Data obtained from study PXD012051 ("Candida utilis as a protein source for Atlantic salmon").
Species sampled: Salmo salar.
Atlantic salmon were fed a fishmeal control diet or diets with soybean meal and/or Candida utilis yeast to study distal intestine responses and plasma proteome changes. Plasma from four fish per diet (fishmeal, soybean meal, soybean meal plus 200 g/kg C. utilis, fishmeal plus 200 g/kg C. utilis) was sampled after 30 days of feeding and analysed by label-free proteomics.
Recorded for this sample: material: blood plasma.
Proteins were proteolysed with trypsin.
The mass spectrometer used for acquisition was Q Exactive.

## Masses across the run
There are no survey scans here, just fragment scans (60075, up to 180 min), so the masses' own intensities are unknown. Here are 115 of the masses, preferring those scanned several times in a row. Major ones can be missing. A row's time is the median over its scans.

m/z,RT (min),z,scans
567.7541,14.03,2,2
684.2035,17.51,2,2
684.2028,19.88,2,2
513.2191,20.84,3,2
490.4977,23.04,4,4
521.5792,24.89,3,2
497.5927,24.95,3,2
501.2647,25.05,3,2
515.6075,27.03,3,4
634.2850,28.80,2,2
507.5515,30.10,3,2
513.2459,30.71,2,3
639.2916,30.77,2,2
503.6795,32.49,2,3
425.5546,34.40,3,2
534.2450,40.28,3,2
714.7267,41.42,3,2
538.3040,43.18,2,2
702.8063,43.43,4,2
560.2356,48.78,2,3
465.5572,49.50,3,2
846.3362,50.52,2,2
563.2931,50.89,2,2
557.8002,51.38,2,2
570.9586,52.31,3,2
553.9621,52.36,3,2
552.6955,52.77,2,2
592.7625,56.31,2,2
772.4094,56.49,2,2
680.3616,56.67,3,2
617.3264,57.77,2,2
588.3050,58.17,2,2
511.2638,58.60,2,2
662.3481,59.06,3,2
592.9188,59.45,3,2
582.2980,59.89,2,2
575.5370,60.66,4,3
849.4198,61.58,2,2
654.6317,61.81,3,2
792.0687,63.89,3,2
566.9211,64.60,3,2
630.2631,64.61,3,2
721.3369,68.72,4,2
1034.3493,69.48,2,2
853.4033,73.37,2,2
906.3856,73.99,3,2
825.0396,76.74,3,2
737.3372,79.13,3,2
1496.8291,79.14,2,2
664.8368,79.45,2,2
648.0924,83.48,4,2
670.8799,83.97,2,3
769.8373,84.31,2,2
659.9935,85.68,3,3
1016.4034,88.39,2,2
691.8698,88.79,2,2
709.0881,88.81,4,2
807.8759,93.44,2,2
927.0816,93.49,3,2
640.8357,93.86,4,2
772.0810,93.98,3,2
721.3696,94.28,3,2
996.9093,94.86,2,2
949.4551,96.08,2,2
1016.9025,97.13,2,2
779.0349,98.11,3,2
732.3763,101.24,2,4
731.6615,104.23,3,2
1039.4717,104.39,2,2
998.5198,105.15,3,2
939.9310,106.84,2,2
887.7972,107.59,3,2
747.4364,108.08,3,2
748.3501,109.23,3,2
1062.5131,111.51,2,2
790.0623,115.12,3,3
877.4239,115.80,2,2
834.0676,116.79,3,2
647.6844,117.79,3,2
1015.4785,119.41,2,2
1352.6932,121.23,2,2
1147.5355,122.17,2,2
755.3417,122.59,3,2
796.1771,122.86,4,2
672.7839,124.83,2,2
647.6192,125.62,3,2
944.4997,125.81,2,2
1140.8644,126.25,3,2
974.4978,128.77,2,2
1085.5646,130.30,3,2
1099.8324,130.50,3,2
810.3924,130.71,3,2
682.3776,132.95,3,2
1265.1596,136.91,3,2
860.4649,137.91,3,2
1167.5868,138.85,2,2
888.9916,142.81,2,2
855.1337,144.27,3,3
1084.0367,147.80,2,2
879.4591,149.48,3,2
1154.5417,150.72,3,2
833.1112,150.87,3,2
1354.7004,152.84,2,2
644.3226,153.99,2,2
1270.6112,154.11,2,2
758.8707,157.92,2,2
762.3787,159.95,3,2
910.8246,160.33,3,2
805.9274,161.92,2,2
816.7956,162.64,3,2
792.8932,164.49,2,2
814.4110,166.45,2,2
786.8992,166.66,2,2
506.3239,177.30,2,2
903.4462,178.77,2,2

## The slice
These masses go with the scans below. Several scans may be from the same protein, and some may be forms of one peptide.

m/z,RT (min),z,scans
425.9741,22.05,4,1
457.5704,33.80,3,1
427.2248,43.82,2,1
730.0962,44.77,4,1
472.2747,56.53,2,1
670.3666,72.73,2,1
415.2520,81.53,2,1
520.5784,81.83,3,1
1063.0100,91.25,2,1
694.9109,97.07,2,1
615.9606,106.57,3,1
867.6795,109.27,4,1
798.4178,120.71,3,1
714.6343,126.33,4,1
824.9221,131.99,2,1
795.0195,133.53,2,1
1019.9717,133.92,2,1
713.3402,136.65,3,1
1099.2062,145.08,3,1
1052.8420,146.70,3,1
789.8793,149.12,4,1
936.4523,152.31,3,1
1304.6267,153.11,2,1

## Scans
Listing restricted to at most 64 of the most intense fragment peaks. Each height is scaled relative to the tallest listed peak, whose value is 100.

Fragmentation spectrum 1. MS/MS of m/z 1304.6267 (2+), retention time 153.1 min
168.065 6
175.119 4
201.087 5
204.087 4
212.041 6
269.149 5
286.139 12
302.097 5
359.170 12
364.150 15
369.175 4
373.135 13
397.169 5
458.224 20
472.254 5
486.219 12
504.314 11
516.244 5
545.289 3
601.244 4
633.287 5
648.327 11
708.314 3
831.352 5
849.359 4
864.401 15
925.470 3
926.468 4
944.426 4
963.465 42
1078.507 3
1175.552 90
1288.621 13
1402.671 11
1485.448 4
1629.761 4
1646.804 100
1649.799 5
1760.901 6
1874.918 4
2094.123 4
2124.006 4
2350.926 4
Assigned peaks: 175.119 (y1); 648.327 (y5); 864.401 (y7); 963.465 (y8); 1078.507 (y9); 1175.552 (y10); 1288.621 (y11); 1402.671 (y12); 1646.804 (y14); 1874.918 (y16); 201.087 (b2); 373.135 (b4); 486.219 (b5); 633.287 (b6); 849.359 (b8); 1629.761 (y14-NH3); 831.352 (b8-H2O); 944.426 (b9-H2O); 458.224 (a5); 286.139 (int. DGI); 302.097 (int. EDG); 359.170 (int. PFN); 364.150 (int. FTD); 472.254 (int. IPFN)
Best hit: AEDGIFTDIPFNIPDVSEMGVWR - 0.99
Source protein: Complement C4 (LOC106573398, A0ABM3EVL7)

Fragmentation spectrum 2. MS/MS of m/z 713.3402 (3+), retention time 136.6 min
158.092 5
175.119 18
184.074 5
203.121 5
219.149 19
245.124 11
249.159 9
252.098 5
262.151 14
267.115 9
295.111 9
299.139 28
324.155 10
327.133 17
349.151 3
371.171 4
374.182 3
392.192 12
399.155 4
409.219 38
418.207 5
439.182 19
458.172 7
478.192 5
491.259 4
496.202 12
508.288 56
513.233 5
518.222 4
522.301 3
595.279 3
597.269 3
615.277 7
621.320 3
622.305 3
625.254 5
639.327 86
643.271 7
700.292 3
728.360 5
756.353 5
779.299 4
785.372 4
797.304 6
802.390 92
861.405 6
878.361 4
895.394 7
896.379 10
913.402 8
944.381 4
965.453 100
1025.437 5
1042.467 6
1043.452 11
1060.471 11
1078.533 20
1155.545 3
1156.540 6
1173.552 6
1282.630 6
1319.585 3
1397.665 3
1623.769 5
Assigned peaks: 175.119 (y1); 262.151 (y2); 409.219 (y3); 508.288 (y4); 639.327 (y5); 802.390 (y6); 965.453 (y7); 1078.533 (y8); 1282.630 (y10); 1397.665 (y11); 418.207 (b4); 913.402 (b9); 1060.471 (b10); 1173.552 (b11); 158.092 (y1-NH3); 245.124 (y2-NH3); 392.192 (y3-NH3); 491.259 (y4-NH3); 621.320 (y5-H2O); 622.305 (y5-NH3); 895.394 (b9-H2O); 896.379 (b9-NH3); 1042.467 (b10-H2O); 1043.452 (b10-NH3); 1155.545 (b11-H2O); 1319.585 (b12-NH3); 219.149 (a2); 267.115 (int. YM-CO); 295.111 (int. YM); 299.139 (int. YY-CO); 324.155 (int. PPE); 327.133 (int. YY); 439.182 (int. PPED); 458.172 (int. YYM); 496.202 (int. PPEDG); 643.271 (int. PPEDGF)
Best hit: VFNGPPEDGFIYYMVFSR - 0.99
Source protein: Complement C4 (LOC106573398, A0ABM3EVL7)

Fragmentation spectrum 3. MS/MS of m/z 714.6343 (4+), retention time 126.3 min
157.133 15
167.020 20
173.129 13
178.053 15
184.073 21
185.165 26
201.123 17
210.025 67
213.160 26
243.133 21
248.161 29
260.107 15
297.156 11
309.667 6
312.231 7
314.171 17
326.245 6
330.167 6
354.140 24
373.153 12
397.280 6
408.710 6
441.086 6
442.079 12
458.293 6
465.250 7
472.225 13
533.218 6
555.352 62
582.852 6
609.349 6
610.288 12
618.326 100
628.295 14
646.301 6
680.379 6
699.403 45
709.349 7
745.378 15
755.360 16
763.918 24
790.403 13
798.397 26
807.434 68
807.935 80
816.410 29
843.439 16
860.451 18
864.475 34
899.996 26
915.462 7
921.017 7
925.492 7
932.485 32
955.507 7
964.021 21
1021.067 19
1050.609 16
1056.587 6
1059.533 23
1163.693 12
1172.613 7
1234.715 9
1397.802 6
Assigned peaks: 248.161 (y2); 458.293 (y4); 555.352 (y5); 1050.609 (y9); 1163.693 (y10); 1234.715 (y11); 1397.802 (y12); 699.403 (y12++); 763.918 (y13++); 807.434 (y14++); 964.021 (y17++); 533.218 (b5); 646.301 (b6); 745.378 (b7); 816.410 (b8); 609.349 (y11-NH3++); 955.507 (y17-NH3++); 628.295 (b6-H2O); 798.397 (b8-H2O); 314.171 (int. ALE); 330.167 (int. DTI); 397.280 (int. IVAL); 807.935 (y14++ 13C)
Best hit: STQDTIVALEALSEYALNRPQPPITK - 0.99
Source protein: Complement C4 (LOC106573398, A0ABM3EVL7)

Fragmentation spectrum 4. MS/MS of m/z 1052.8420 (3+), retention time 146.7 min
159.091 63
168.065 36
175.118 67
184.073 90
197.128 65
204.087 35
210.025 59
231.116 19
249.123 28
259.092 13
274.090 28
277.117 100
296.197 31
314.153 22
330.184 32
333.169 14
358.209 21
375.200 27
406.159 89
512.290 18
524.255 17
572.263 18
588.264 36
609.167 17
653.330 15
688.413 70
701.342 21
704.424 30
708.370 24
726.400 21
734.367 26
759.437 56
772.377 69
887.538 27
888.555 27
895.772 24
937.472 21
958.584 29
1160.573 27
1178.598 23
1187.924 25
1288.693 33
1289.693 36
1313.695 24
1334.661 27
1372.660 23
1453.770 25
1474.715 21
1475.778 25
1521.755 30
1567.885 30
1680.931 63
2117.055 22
Assigned peaks: 175.118 (y1); 588.264 (y4); 701.342 (y5); 772.377 (y6); 1160.573 (y19++); 277.117 (b2); 406.159 (b3); 524.255 (y4-CH4SO); 249.123 (a2); 296.197 (int. VPV); 159.091 (imm W)
Best hit: FEEMSIVPVVYNYWDQAAQIALHM[Oxidation]ER as its M+1 isotope - 0.75; alternatively FEEMSIVPVVYNYWDQAAQIALH[Oxidation]MER as its M+1 isotope - 0.10
Source protein: Complement C4 (LOC106573398, A0ABM3EVL7)

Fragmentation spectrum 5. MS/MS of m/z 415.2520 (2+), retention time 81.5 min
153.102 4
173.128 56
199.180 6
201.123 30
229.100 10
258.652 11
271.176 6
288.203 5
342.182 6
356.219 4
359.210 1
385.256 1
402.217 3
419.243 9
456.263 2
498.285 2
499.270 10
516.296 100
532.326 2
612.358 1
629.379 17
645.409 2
Assigned peaks: 288.203 (y2); 419.243 (y3); 516.296 (y4); 258.652 (y4++); 629.379 (y5); 201.123 (b2); 271.176 (y2-NH3); 402.217 (y3-NH3); 498.285 (y4-H2O); 499.270 (y4-NH3); 612.358 (y5-NH3); 173.128 (a2); 229.100 (int. PM); 342.182 (int. IPM)
Best hit: SLIPMLR - 0.98
Source protein: Complement C4 (LOC106573398, A0ABM3EVL7)

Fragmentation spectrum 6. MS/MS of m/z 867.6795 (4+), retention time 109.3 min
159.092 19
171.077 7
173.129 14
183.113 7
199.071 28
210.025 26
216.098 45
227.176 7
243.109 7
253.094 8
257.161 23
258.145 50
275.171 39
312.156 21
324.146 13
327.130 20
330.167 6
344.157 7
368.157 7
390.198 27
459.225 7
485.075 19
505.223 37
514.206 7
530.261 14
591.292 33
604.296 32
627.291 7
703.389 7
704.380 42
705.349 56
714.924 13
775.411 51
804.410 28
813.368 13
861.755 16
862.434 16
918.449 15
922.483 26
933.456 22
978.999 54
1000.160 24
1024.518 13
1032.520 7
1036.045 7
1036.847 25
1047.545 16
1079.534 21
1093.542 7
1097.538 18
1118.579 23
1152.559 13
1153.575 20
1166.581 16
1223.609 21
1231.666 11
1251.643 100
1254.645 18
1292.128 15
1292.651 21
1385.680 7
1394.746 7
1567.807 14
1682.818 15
Assigned peaks: 275.171 (y2); 390.198 (y3); 505.223 (y4); 604.296 (y5); 705.349 (y6); 804.410 (y7); 933.456 (y8); 1032.520 (y9); 978.999 (y17++); 1223.609 (y21++); 1292.128 (y22++); 861.755 (y22+++); 216.098 (b2); 344.157 (b3); 918.449 (b16++); 257.161 (y2-H2O); 258.145 (y2-NH3); 199.071 (b2-NH3); 327.130 (b3-NH3); 243.109 (int. NQ); 253.094 (int. HD); 312.156 (int. DIT-H2O); 324.146 (int. WH); 330.167 (int. DIT); 514.206 (int. HDFN); 159.092 (imm W)
Best hit: TNQQGAVWHDFNLPNLDRDITVEVTVDDQK - 0.90
Source protein: Complement C4 (LOC106573398, A0ABM3EVL7)

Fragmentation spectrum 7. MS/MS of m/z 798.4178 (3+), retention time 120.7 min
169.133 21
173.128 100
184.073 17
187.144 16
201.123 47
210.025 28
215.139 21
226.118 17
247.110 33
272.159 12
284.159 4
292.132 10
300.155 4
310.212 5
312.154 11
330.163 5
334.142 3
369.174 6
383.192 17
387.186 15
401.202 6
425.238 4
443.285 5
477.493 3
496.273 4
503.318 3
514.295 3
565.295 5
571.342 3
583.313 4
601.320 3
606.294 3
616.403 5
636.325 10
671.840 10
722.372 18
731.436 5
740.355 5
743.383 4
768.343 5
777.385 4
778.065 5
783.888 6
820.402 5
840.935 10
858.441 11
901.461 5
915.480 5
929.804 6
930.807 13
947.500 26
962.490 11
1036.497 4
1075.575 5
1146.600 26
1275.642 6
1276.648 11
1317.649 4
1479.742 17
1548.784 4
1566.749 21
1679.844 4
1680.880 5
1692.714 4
Assigned peaks: 503.318 (y4); 616.403 (y5); 731.436 (y6); 947.500 (y8); 1075.575 (y9); 1146.600 (y10); 1275.642 (y11); 1479.742 (y13); 740.355 (y13++); 1566.749 (y14); 783.888 (y14++); 1679.844 (y15); 201.123 (b2); 272.159 (b3); 387.186 (b4); 601.320 (b6); 565.295 (y10-NH3++); 369.174 (b4-H2O); 583.313 (b6-H2O); 173.128 (a2); 187.144 (int. IT-CO); 215.139 (int. IT); 300.155 (int. IAD); 334.142 (int. GFE); 401.202 (int. ADIT)
Best hit: SIADITLLSGFEAQTDDLDKLK - 0.99
Source protein: Complement C4 (LOC106573398, A0ABM3EVL7)

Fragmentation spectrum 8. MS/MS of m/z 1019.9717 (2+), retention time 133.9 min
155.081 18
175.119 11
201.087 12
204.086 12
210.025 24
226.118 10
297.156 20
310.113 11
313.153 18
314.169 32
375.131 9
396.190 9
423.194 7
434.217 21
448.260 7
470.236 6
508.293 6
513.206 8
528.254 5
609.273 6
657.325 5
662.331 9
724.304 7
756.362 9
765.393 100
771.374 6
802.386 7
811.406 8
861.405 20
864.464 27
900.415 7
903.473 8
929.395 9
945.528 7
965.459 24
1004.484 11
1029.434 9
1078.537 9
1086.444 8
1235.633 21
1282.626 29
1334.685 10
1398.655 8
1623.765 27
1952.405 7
Against scan 2, this peptide measures about 99.07 Da lighter. Shared peaks include scan 2's y1, y4, y6, y7, y8 and y10.
Assigned peaks: 175.119 (y1); 508.293 (y4); 802.386 (y6); 965.459 (y7); 1078.537 (y8); 1282.626 (y10); 1623.765 (y13)
Best hit: FNGPPEDGFIYYMVFSR - 0.90
Source protein: Complement C4 (LOC106573398, A0ABM3EVL7)

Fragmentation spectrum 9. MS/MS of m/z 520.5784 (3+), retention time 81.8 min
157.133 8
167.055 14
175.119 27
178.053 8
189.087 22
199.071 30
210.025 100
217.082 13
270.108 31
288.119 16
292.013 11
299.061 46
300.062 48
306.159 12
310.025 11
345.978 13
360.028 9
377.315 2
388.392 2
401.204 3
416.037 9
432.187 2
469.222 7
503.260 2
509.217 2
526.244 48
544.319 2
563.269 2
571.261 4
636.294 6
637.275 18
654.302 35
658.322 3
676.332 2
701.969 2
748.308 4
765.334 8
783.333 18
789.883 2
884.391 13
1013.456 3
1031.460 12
Assigned peaks: 175.119 (y1); 306.159 (y2); 469.222 (y3); 526.244 (y4); 654.302 (y5); 884.391 (y7); 1031.460 (y8); 217.082 (b2); 288.119 (b3); 401.204 (b4); 676.332 (b6); 509.217 (y4-NH3); 637.275 (y5-NH3); 765.334 (y6-H2O); 1013.456 (y8-H2O); 571.261 (y9-H2O++); 199.071 (b2-H2O); 270.108 (b3-H2O); 658.322 (b6-H2O); 189.087 (a2)
Best hit: DTALQFTEQGYMR - 0.99
Source protein: Complement C4 (LOC106573398, A0ABM3EVL7)

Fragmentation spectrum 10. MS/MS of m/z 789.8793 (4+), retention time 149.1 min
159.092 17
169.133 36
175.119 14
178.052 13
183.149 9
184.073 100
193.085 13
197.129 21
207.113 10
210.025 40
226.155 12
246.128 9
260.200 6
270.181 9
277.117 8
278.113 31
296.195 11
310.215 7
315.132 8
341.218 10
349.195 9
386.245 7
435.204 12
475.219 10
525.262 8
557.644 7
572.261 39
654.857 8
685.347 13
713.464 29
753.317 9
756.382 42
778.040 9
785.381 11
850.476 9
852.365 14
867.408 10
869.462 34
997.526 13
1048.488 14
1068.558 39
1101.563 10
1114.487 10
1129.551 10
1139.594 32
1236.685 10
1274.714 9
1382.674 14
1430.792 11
Assigned peaks: 175.119 (y1); 435.204 (y3); 572.261 (y4); 685.347 (y5); 756.382 (y6); 869.462 (y7); 997.526 (y8); 1068.558 (y9); 1139.594 (y10); 1382.674 (y12); 277.117 (b2); 753.317 (b6); 852.365 (b7); 1048.488 (b9); 1129.551 (b10-H2O); 785.381 (precursor-NH3++++); 169.133 (int. VP-CO); 197.129 (int. VP); 278.113 (int. YN); 296.195 (int. VPV); 315.132 (int. DQA); 159.092 (imm W)
Best hit: FEEM[Oxidation]SIVPVVYNYWDQAAQIALHMER as its M+1 isotope - 0.90; alternatively FEEM[Oxidation]SIVPVVYN[Deamidated]YWDQAAQIALHMER - 0.05
Source protein: Complement C4 (LOC106573398, A0ABM3EVL7)

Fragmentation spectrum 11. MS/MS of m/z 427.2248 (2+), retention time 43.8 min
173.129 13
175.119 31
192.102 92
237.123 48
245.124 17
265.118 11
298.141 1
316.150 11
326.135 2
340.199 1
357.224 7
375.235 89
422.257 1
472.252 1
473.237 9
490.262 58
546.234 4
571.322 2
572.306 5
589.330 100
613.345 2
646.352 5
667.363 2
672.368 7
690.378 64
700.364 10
Assigned peaks: 175.119 (y1); 375.235 (y3); 490.262 (y4); 589.330 (y5); 690.378 (y6); 265.118 (b2); 245.124 (y2-NH3); 357.224 (y3-H2O); 472.252 (y4-H2O); 473.237 (y4-NH3); 571.322 (y5-H2O); 572.306 (y5-NH3); 672.368 (y6-H2O); 237.123 (a2); 298.141 (int. TVD-H2O); 316.150 (int. TVD)
Best hit: YTVDLSR - 0.99
Source protein: Complement C4 (LOC106573398, A0ABM3EVL7)

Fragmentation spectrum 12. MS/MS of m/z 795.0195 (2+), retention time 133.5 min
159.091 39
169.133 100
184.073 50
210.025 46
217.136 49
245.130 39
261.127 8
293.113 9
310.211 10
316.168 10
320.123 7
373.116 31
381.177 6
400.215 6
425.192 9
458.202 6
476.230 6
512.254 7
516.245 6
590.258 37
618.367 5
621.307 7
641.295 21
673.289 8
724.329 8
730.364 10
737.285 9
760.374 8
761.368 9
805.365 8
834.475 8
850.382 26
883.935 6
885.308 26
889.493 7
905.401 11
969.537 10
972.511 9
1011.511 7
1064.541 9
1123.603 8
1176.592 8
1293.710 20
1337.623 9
Assigned peaks: none made
Best hit: no peptide assigned

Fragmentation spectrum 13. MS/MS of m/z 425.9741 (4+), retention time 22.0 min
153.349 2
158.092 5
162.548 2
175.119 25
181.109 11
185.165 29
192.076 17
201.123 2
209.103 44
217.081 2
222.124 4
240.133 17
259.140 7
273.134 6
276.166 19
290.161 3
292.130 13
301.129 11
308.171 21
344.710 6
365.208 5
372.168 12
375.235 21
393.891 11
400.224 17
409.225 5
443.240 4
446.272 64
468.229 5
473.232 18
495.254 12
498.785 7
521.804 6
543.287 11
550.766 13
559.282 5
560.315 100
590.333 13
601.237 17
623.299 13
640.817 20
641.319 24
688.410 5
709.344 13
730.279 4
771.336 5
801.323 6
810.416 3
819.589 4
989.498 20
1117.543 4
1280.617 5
Assigned peaks: 175.119 (y1); 276.166 (y2); 375.235 (y3); 446.272 (y4); 560.315 (y5); 688.410 (y6); 344.710 (y6++); 409.225 (y7++); 989.498 (y9); 495.254 (y9++); 559.282 (y10++); 1280.617 (y11); 640.817 (y11++); 709.344 (y12++); 473.232 (y12+++); 158.092 (y1-NH3); 259.140 (y2-NH3); 543.287 (y5-NH3); 400.224 (y7-H2O++); 550.766 (y10-NH3++); 185.165 (a2); 181.109 (int. AH-CO); 201.123 (int. VT); 209.103 (int. AH); 273.134 (int. HY-CO); 292.130 (int. YQ); 301.129 (int. HY); 308.171 (int. VAH); 372.168 (int. AHY); 641.319 (y11++ 13C)
Best hit: IVAHYQGDEKNAVTR - 0.99
Source protein: Complement C4 (LOC106573398, A0ABM3EVL7)

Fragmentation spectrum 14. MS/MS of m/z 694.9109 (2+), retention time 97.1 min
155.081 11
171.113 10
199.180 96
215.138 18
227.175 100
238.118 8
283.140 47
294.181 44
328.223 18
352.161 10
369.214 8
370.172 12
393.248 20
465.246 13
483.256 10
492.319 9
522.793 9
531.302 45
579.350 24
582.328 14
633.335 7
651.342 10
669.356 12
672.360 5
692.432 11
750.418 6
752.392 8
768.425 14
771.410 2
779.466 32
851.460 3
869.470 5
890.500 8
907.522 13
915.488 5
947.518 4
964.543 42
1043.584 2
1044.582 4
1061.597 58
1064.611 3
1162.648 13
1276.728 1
Assigned peaks: 294.181 (y2); 393.248 (y3); 492.319 (y4); 579.350 (y5); 692.432 (y6); 779.466 (y7); 907.522 (y8); 964.543 (y9); 1061.597 (y10); 531.302 (y10++); 1162.648 (y11); 227.175 (b2); 328.223 (b3); 890.500 (y8-NH3); 947.518 (y9-NH3); 1043.584 (y10-H2O); 522.793 (y10-NH3++); 199.180 (a2); 155.081 (int. PG); 215.138 (int. LT); 283.140 (int. PGQ); 369.214 (int. LTPG); 370.172 (int. PGQS); 483.256 (int. PGQSL)
Best hit: ILTPGQSLSVVFK - 0.99
Source protein: Complement C4 (LOC106573398, A0ABM3EVL7)

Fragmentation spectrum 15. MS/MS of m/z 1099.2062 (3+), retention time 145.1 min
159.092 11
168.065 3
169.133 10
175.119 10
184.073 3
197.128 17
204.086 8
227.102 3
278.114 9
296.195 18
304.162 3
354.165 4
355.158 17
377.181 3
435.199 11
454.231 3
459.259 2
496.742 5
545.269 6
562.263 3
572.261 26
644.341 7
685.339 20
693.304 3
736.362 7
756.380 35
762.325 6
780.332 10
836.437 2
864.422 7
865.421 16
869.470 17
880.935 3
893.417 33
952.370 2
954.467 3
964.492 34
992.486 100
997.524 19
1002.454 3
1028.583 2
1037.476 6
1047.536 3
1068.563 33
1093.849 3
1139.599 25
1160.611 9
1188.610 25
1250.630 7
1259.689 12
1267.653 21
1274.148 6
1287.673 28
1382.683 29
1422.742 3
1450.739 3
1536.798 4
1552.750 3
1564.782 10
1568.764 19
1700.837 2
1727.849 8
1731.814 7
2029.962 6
Assigned peaks: 175.119 (y1); 304.162 (y2); 435.199 (y3); 572.261 (y4); 685.339 (y5); 756.380 (y6); 869.470 (y7); 997.524 (y8); 1068.563 (y9); 1139.599 (y10); 1267.653 (y11); 1382.683 (y12); 1568.764 (y13); 1731.814 (y14); 562.263 (b4); 693.304 (b5); 780.332 (b6); 893.417 (b7); 992.486 (b8); 496.742 (b8++); 545.269 (b9++); 1188.610 (b10); 1287.673 (b11); 644.341 (b11++); 1450.739 (b12); 1564.782 (b13); 1727.849 (b14); 864.422 (b14++); 1250.630 (y11-NH3); 762.325 (b6-H2O); 1552.750 (b26-NH3++); 865.421 (a7); 964.492 (a8); 1160.611 (a10); 1422.742 (a12); 169.133 (int. VP-CO); 197.128 (int. VP); 278.114 (int. YN); 296.195 (int. VPV); 377.181 (int. VYN); 459.259 (int. PVVY); 736.362 (int. PVVYNY); 159.092 (imm W)
Best hit: RFEEMSIVPVVYNYWDQAAQIALHMER - 0.99
Source protein: Complement C4 (LOC106573398, A0ABM3EVL7)

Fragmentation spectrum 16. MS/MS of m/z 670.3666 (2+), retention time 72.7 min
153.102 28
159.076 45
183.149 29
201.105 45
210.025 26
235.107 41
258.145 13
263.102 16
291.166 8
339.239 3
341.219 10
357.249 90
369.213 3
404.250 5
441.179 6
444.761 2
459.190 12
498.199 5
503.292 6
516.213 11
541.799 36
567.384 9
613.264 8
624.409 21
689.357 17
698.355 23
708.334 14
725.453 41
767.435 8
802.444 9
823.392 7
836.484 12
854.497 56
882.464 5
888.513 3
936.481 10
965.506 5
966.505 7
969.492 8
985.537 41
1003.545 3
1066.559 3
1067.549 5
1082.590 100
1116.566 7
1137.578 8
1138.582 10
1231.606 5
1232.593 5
Assigned peaks: 357.249 (y3); 567.384 (y5); 624.409 (y6); 725.453 (y7); 854.497 (y8); 985.537 (y9); 1082.590 (y10); 541.799 (y10++); 159.076 (b2); 258.145 (b3); 339.239 (y3-H2O); 836.484 (y8-H2O); 369.213 (int. TGPI); 459.190 (int. PMET); 516.213 (int. PMETG); 613.264 (int. PMETGP)
Best hit: SAVPMETGPIPIK - 0.99
Source protein: Complement C4 (LOC106573398, A0ABM3EVL7)

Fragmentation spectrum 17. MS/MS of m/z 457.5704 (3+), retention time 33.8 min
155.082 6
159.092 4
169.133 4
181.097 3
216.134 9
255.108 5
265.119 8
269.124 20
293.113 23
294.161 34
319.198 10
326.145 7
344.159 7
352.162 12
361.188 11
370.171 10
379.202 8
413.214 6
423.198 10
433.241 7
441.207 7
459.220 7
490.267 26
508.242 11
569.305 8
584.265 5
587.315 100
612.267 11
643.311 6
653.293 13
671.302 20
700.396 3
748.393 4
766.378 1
Assigned peaks: 319.198 (y3); 433.241 (y4); 490.267 (y5); 587.315 (y6); 294.161 (y6++); 700.396 (y7); 216.134 (b2); 379.202 (b3); 508.242 (b4); 671.302 (b5); 569.305 (y6-H2O); 361.188 (b3-H2O); 181.097 (b3-H2O++); 653.293 (b5-H2O); 766.378 (b6-H2O); 643.311 (a5); 155.082 (int. PG); 265.119 (int. YE-CO); 269.124 (int. PGN); 293.113 (int. YE); 344.159 (int. GNTA); 370.171 (int. PGNT); 441.207 (int. PGNTA)
Best hit: SKYEYLPGNTAK - 0.99
Source protein: Complement C4 (LOC106573398, A0ABM3EVL7)

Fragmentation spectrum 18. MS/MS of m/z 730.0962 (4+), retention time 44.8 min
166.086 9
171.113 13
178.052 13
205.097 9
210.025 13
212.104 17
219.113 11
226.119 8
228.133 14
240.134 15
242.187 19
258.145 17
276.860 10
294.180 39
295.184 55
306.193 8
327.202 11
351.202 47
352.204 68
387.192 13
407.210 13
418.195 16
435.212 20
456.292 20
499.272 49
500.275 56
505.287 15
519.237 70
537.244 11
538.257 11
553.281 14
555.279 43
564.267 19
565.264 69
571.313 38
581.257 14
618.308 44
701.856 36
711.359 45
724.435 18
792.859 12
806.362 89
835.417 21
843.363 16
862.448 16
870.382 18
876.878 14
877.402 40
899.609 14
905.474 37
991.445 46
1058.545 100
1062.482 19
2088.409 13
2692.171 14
Assigned peaks: 519.237 (y4); 618.308 (y5); 806.362 (y7); 877.402 (y8); 991.445 (y9); 1062.482 (y10); 242.187 (b2); 564.267 (b15+++); 258.145 (y2-H2O); 387.192 (y3-H2O)
Best hit: LKGLATEGKDHC[Carbamidomethyl]HGWYANAGMVNEEK as its M+2 isotope - 0.90
Source protein: Complement C4 (LOC106573398, A0ABM3EVL7)

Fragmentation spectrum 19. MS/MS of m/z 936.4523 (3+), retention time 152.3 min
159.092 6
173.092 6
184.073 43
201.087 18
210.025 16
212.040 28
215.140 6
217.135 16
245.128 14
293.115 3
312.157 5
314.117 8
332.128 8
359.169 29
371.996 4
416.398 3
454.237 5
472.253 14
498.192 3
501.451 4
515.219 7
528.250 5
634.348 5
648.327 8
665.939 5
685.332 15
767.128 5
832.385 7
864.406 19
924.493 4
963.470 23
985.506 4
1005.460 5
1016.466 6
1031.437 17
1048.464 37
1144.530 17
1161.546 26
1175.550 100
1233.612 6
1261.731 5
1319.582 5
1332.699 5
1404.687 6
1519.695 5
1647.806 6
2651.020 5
Assigned peaks: 648.327 (y5); 864.406 (y7); 963.470 (y8); 1175.550 (y10); 515.219 (b4); 685.332 (b6); 832.385 (b7); 1048.464 (b9); 1161.546 (b10); 1519.695 (b13); 498.192 (b4-NH3); 1031.437 (b9-NH3); 1144.530 (b10-NH3); 173.092 (int. AE-CO); 201.087 (int. AE); 245.128 (int. PF); 312.157 (int. PDV); 359.169 (int. PFN); 472.253 (int. IPFN); 159.092 (imm W)
Best hit: [Carbamyl]-RAEDGIFTDIPFNIPDVSEMGVWR - 0.35
Source protein: Complement C4 (LOC106573398, A0ABM3EVL7), if the peptide is right

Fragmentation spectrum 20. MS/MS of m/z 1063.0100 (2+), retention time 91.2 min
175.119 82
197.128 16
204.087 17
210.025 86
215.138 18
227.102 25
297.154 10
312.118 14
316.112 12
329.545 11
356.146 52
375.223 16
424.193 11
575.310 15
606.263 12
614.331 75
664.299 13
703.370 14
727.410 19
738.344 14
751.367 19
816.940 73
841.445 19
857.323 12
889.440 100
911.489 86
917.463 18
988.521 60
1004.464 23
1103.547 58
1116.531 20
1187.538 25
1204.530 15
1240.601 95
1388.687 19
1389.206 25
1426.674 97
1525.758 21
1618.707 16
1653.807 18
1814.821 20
Assigned peaks: 175.119 (y1); 614.331 (y5); 727.410 (y6); 841.445 (y7); 988.521 (y8); 1103.547 (y9); 1240.601 (y10); 1426.674 (y11); 1525.758 (y12); 1653.807 (y14); 1004.464 (b9-H2O)
Best hit: TNQQGAVWHDFNLPNLDR - 0.99
Source protein: Complement C4 (LOC106573398, A0ABM3EVL7)

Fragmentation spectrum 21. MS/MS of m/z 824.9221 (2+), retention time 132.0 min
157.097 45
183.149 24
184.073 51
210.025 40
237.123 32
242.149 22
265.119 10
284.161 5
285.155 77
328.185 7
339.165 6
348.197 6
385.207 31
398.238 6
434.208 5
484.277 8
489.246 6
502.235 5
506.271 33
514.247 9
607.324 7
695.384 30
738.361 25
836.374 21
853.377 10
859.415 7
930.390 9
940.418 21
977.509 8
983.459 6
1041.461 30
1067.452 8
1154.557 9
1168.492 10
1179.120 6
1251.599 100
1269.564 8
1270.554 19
Assigned peaks: 506.271 (y4); 607.324 (y5); 738.361 (y6); 853.377 (y7); 940.418 (y8); 1041.461 (y9); 1154.557 (y10); 1251.599 (y11); 157.097 (b1); 285.155 (b2); 398.238 (b3); 489.246 (y4-NH3); 836.374 (y7-NH3); 242.149 (int. QL); 514.247 (int. PITSD)
Best hit: [Carbamyl]-IQLPITSDMTPSFR - 0.90
Source protein: Complement C4 (LOC106573398, A0ABM3EVL7)

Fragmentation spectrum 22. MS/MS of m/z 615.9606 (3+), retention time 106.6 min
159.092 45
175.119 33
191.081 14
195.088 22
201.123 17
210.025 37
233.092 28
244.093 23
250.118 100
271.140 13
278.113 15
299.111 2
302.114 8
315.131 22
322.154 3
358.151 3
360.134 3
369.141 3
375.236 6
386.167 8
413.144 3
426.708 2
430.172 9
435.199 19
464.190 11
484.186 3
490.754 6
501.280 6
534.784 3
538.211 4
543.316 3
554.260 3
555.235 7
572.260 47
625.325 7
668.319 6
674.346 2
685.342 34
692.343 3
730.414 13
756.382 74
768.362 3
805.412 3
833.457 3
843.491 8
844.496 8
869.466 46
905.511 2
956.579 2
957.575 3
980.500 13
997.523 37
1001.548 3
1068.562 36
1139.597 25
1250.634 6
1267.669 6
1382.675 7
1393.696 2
Compared with scan 15, the neutral mass is about 1449.74 Da lighter. The peaks in common include scan 15's y4, y5, y6, y7, y8, y9, y10 and y12. Moved by the same mass: that scan's b14 to 278.113 (b2 here).
Assigned peaks: 175.119 (y1); 435.199 (y3); 572.260 (y4); 685.342 (y5); 756.382 (y6); 869.466 (y7); 997.523 (y8); 1068.562 (y9); 534.784 (y9++); 1139.597 (y10); 1382.675 (y12); 278.113 (b2); 464.190 (b3); 555.235 (y4-NH3); 668.319 (y5-NH3); 980.500 (y8-NH3); 490.754 (y8-NH3++); 1250.634 (y11-NH3); 625.325 (y11-H2O++); 250.118 (a2); 244.093 (int. DQ); 271.140 (int. QAA); 302.114 (int. WD); 315.131 (int. DQA); 386.167 (int. DQAA); 430.172 (int. WDQ); 159.092 (imm W)
Best hit: NYWDQAAQIALHMER - 0.99
Source protein: Complement C4 (LOC106573398, A0ABM3EVL7)

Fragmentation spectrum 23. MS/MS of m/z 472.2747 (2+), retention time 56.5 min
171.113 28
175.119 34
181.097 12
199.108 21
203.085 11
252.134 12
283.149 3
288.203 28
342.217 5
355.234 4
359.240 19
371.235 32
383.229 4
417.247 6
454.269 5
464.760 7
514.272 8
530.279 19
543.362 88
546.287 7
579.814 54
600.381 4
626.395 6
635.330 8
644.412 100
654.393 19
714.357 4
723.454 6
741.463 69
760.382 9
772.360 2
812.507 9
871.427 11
Assigned peaks: 175.119 (y1); 288.203 (y2); 359.240 (y3); 543.362 (y5); 644.412 (y6); 741.463 (y7); 371.235 (y7++); 812.507 (y8); 203.085 (b2); 342.217 (y3-NH3); 626.395 (y6-H2O); 723.454 (y7-H2O); 171.113 (int. PT-CO); 181.097 (int. PT-H2O); 199.108 (int. PT); 383.229 (int. PTAL); 454.269 (int. PTALA)
Best hit: MAPTALALR - 0.99
Source protein: Complement C4 (LOC106573398, A0ABM3EVL7)

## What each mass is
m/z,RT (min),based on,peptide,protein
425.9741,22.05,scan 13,IVAHYQGDEKNAVTR,Complement C4 (A0ABM3EVL7)
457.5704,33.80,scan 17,SKYEYLPGNTAK,Complement C4 (A0ABM3EVL7)
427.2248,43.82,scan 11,YTVDLSR,Complement C4 (A0ABM3EVL7)
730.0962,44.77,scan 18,LKGLATEGKDHC[Carbamidomethyl]HGWYANAGMVNEEK as its M+2 isotope,Complement C4 (A0ABM3EVL7)
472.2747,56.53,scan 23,MAPTALALR,Complement C4 (A0ABM3EVL7)
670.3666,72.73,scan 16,SAVPMETGPIPIK,Complement C4 (A0ABM3EVL7)
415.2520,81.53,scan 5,SLIPMLR,Complement C4 (A0ABM3EVL7)
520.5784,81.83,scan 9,DTALQFTEQGYMR,Complement C4 (A0ABM3EVL7)
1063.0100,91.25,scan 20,TNQQGAVWHDFNLPNLDR,Complement C4 (A0ABM3EVL7)
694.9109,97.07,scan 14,ILTPGQSLSVVFK,Complement C4 (A0ABM3EVL7)
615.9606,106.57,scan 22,NYWDQAAQIALHMER,Complement C4 (A0ABM3EVL7)
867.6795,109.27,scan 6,TNQQGAVWHDFNLPNLDRDITVEVTVDDQK,Complement C4 (A0ABM3EVL7)
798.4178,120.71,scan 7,SIADITLLSGFEAQTDDLDKLK,Complement C4 (A0ABM3EVL7)
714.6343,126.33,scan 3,STQDTIVALEALSEYALNRPQPPITK,Complement C4 (A0ABM3EVL7)
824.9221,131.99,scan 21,[Carbamyl]-IQLPITSDMTPSFR,Complement C4 (A0ABM3EVL7)
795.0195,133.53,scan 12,unlabelled,-
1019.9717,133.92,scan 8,FNGPPEDGFIYYMVFSR,Complement C4 (A0ABM3EVL7)
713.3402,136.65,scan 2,VFNGPPEDGFIYYMVFSR,Complement C4 (A0ABM3EVL7)
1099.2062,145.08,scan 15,RFEEMSIVPVVYNYWDQAAQIALHMER,Complement C4 (A0ABM3EVL7)
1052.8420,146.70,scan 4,FEEMSIVPVVYNYWDQAAQIALHM[Oxidation]ER as its M+1 isotope (site uncertain),Complement C4 (A0ABM3EVL7)
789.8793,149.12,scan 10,FEEM[Oxidation]SIVPVVYNYWDQAAQIALHMER as its M+1 isotope,Complement C4 (A0ABM3EVL7)
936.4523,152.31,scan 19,[Carbamyl]-RAEDGIFTDIPFNIPDVSEMGVWR (only a guess),"Complement C4 (A0ABM3EVL7), if the peptide is right"
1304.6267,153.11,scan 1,AEDGIFTDIPFNIPDVSEMGVWR,Complement C4 (A0ABM3EVL7)

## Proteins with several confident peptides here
- Scans 1, 2, 3, 4, 5, 6, 7, 8, 9, 10, 11, 13, 14, 15, 16, 17, 18, 20, 21, 22 and 23: 20 peptides of Complement C4 (LOC106573398, A0ABM3EVL7). These scans cover residues 179-216, 360-366, 412-441, 465-495, 512-525, 558-569, 688-694, 830-856, 887-899, 1007-1015, 1032-1044, 1214-1239, 1289-1314 and 1466-1487 of its 1724 residues. Scan 19 may belong here too.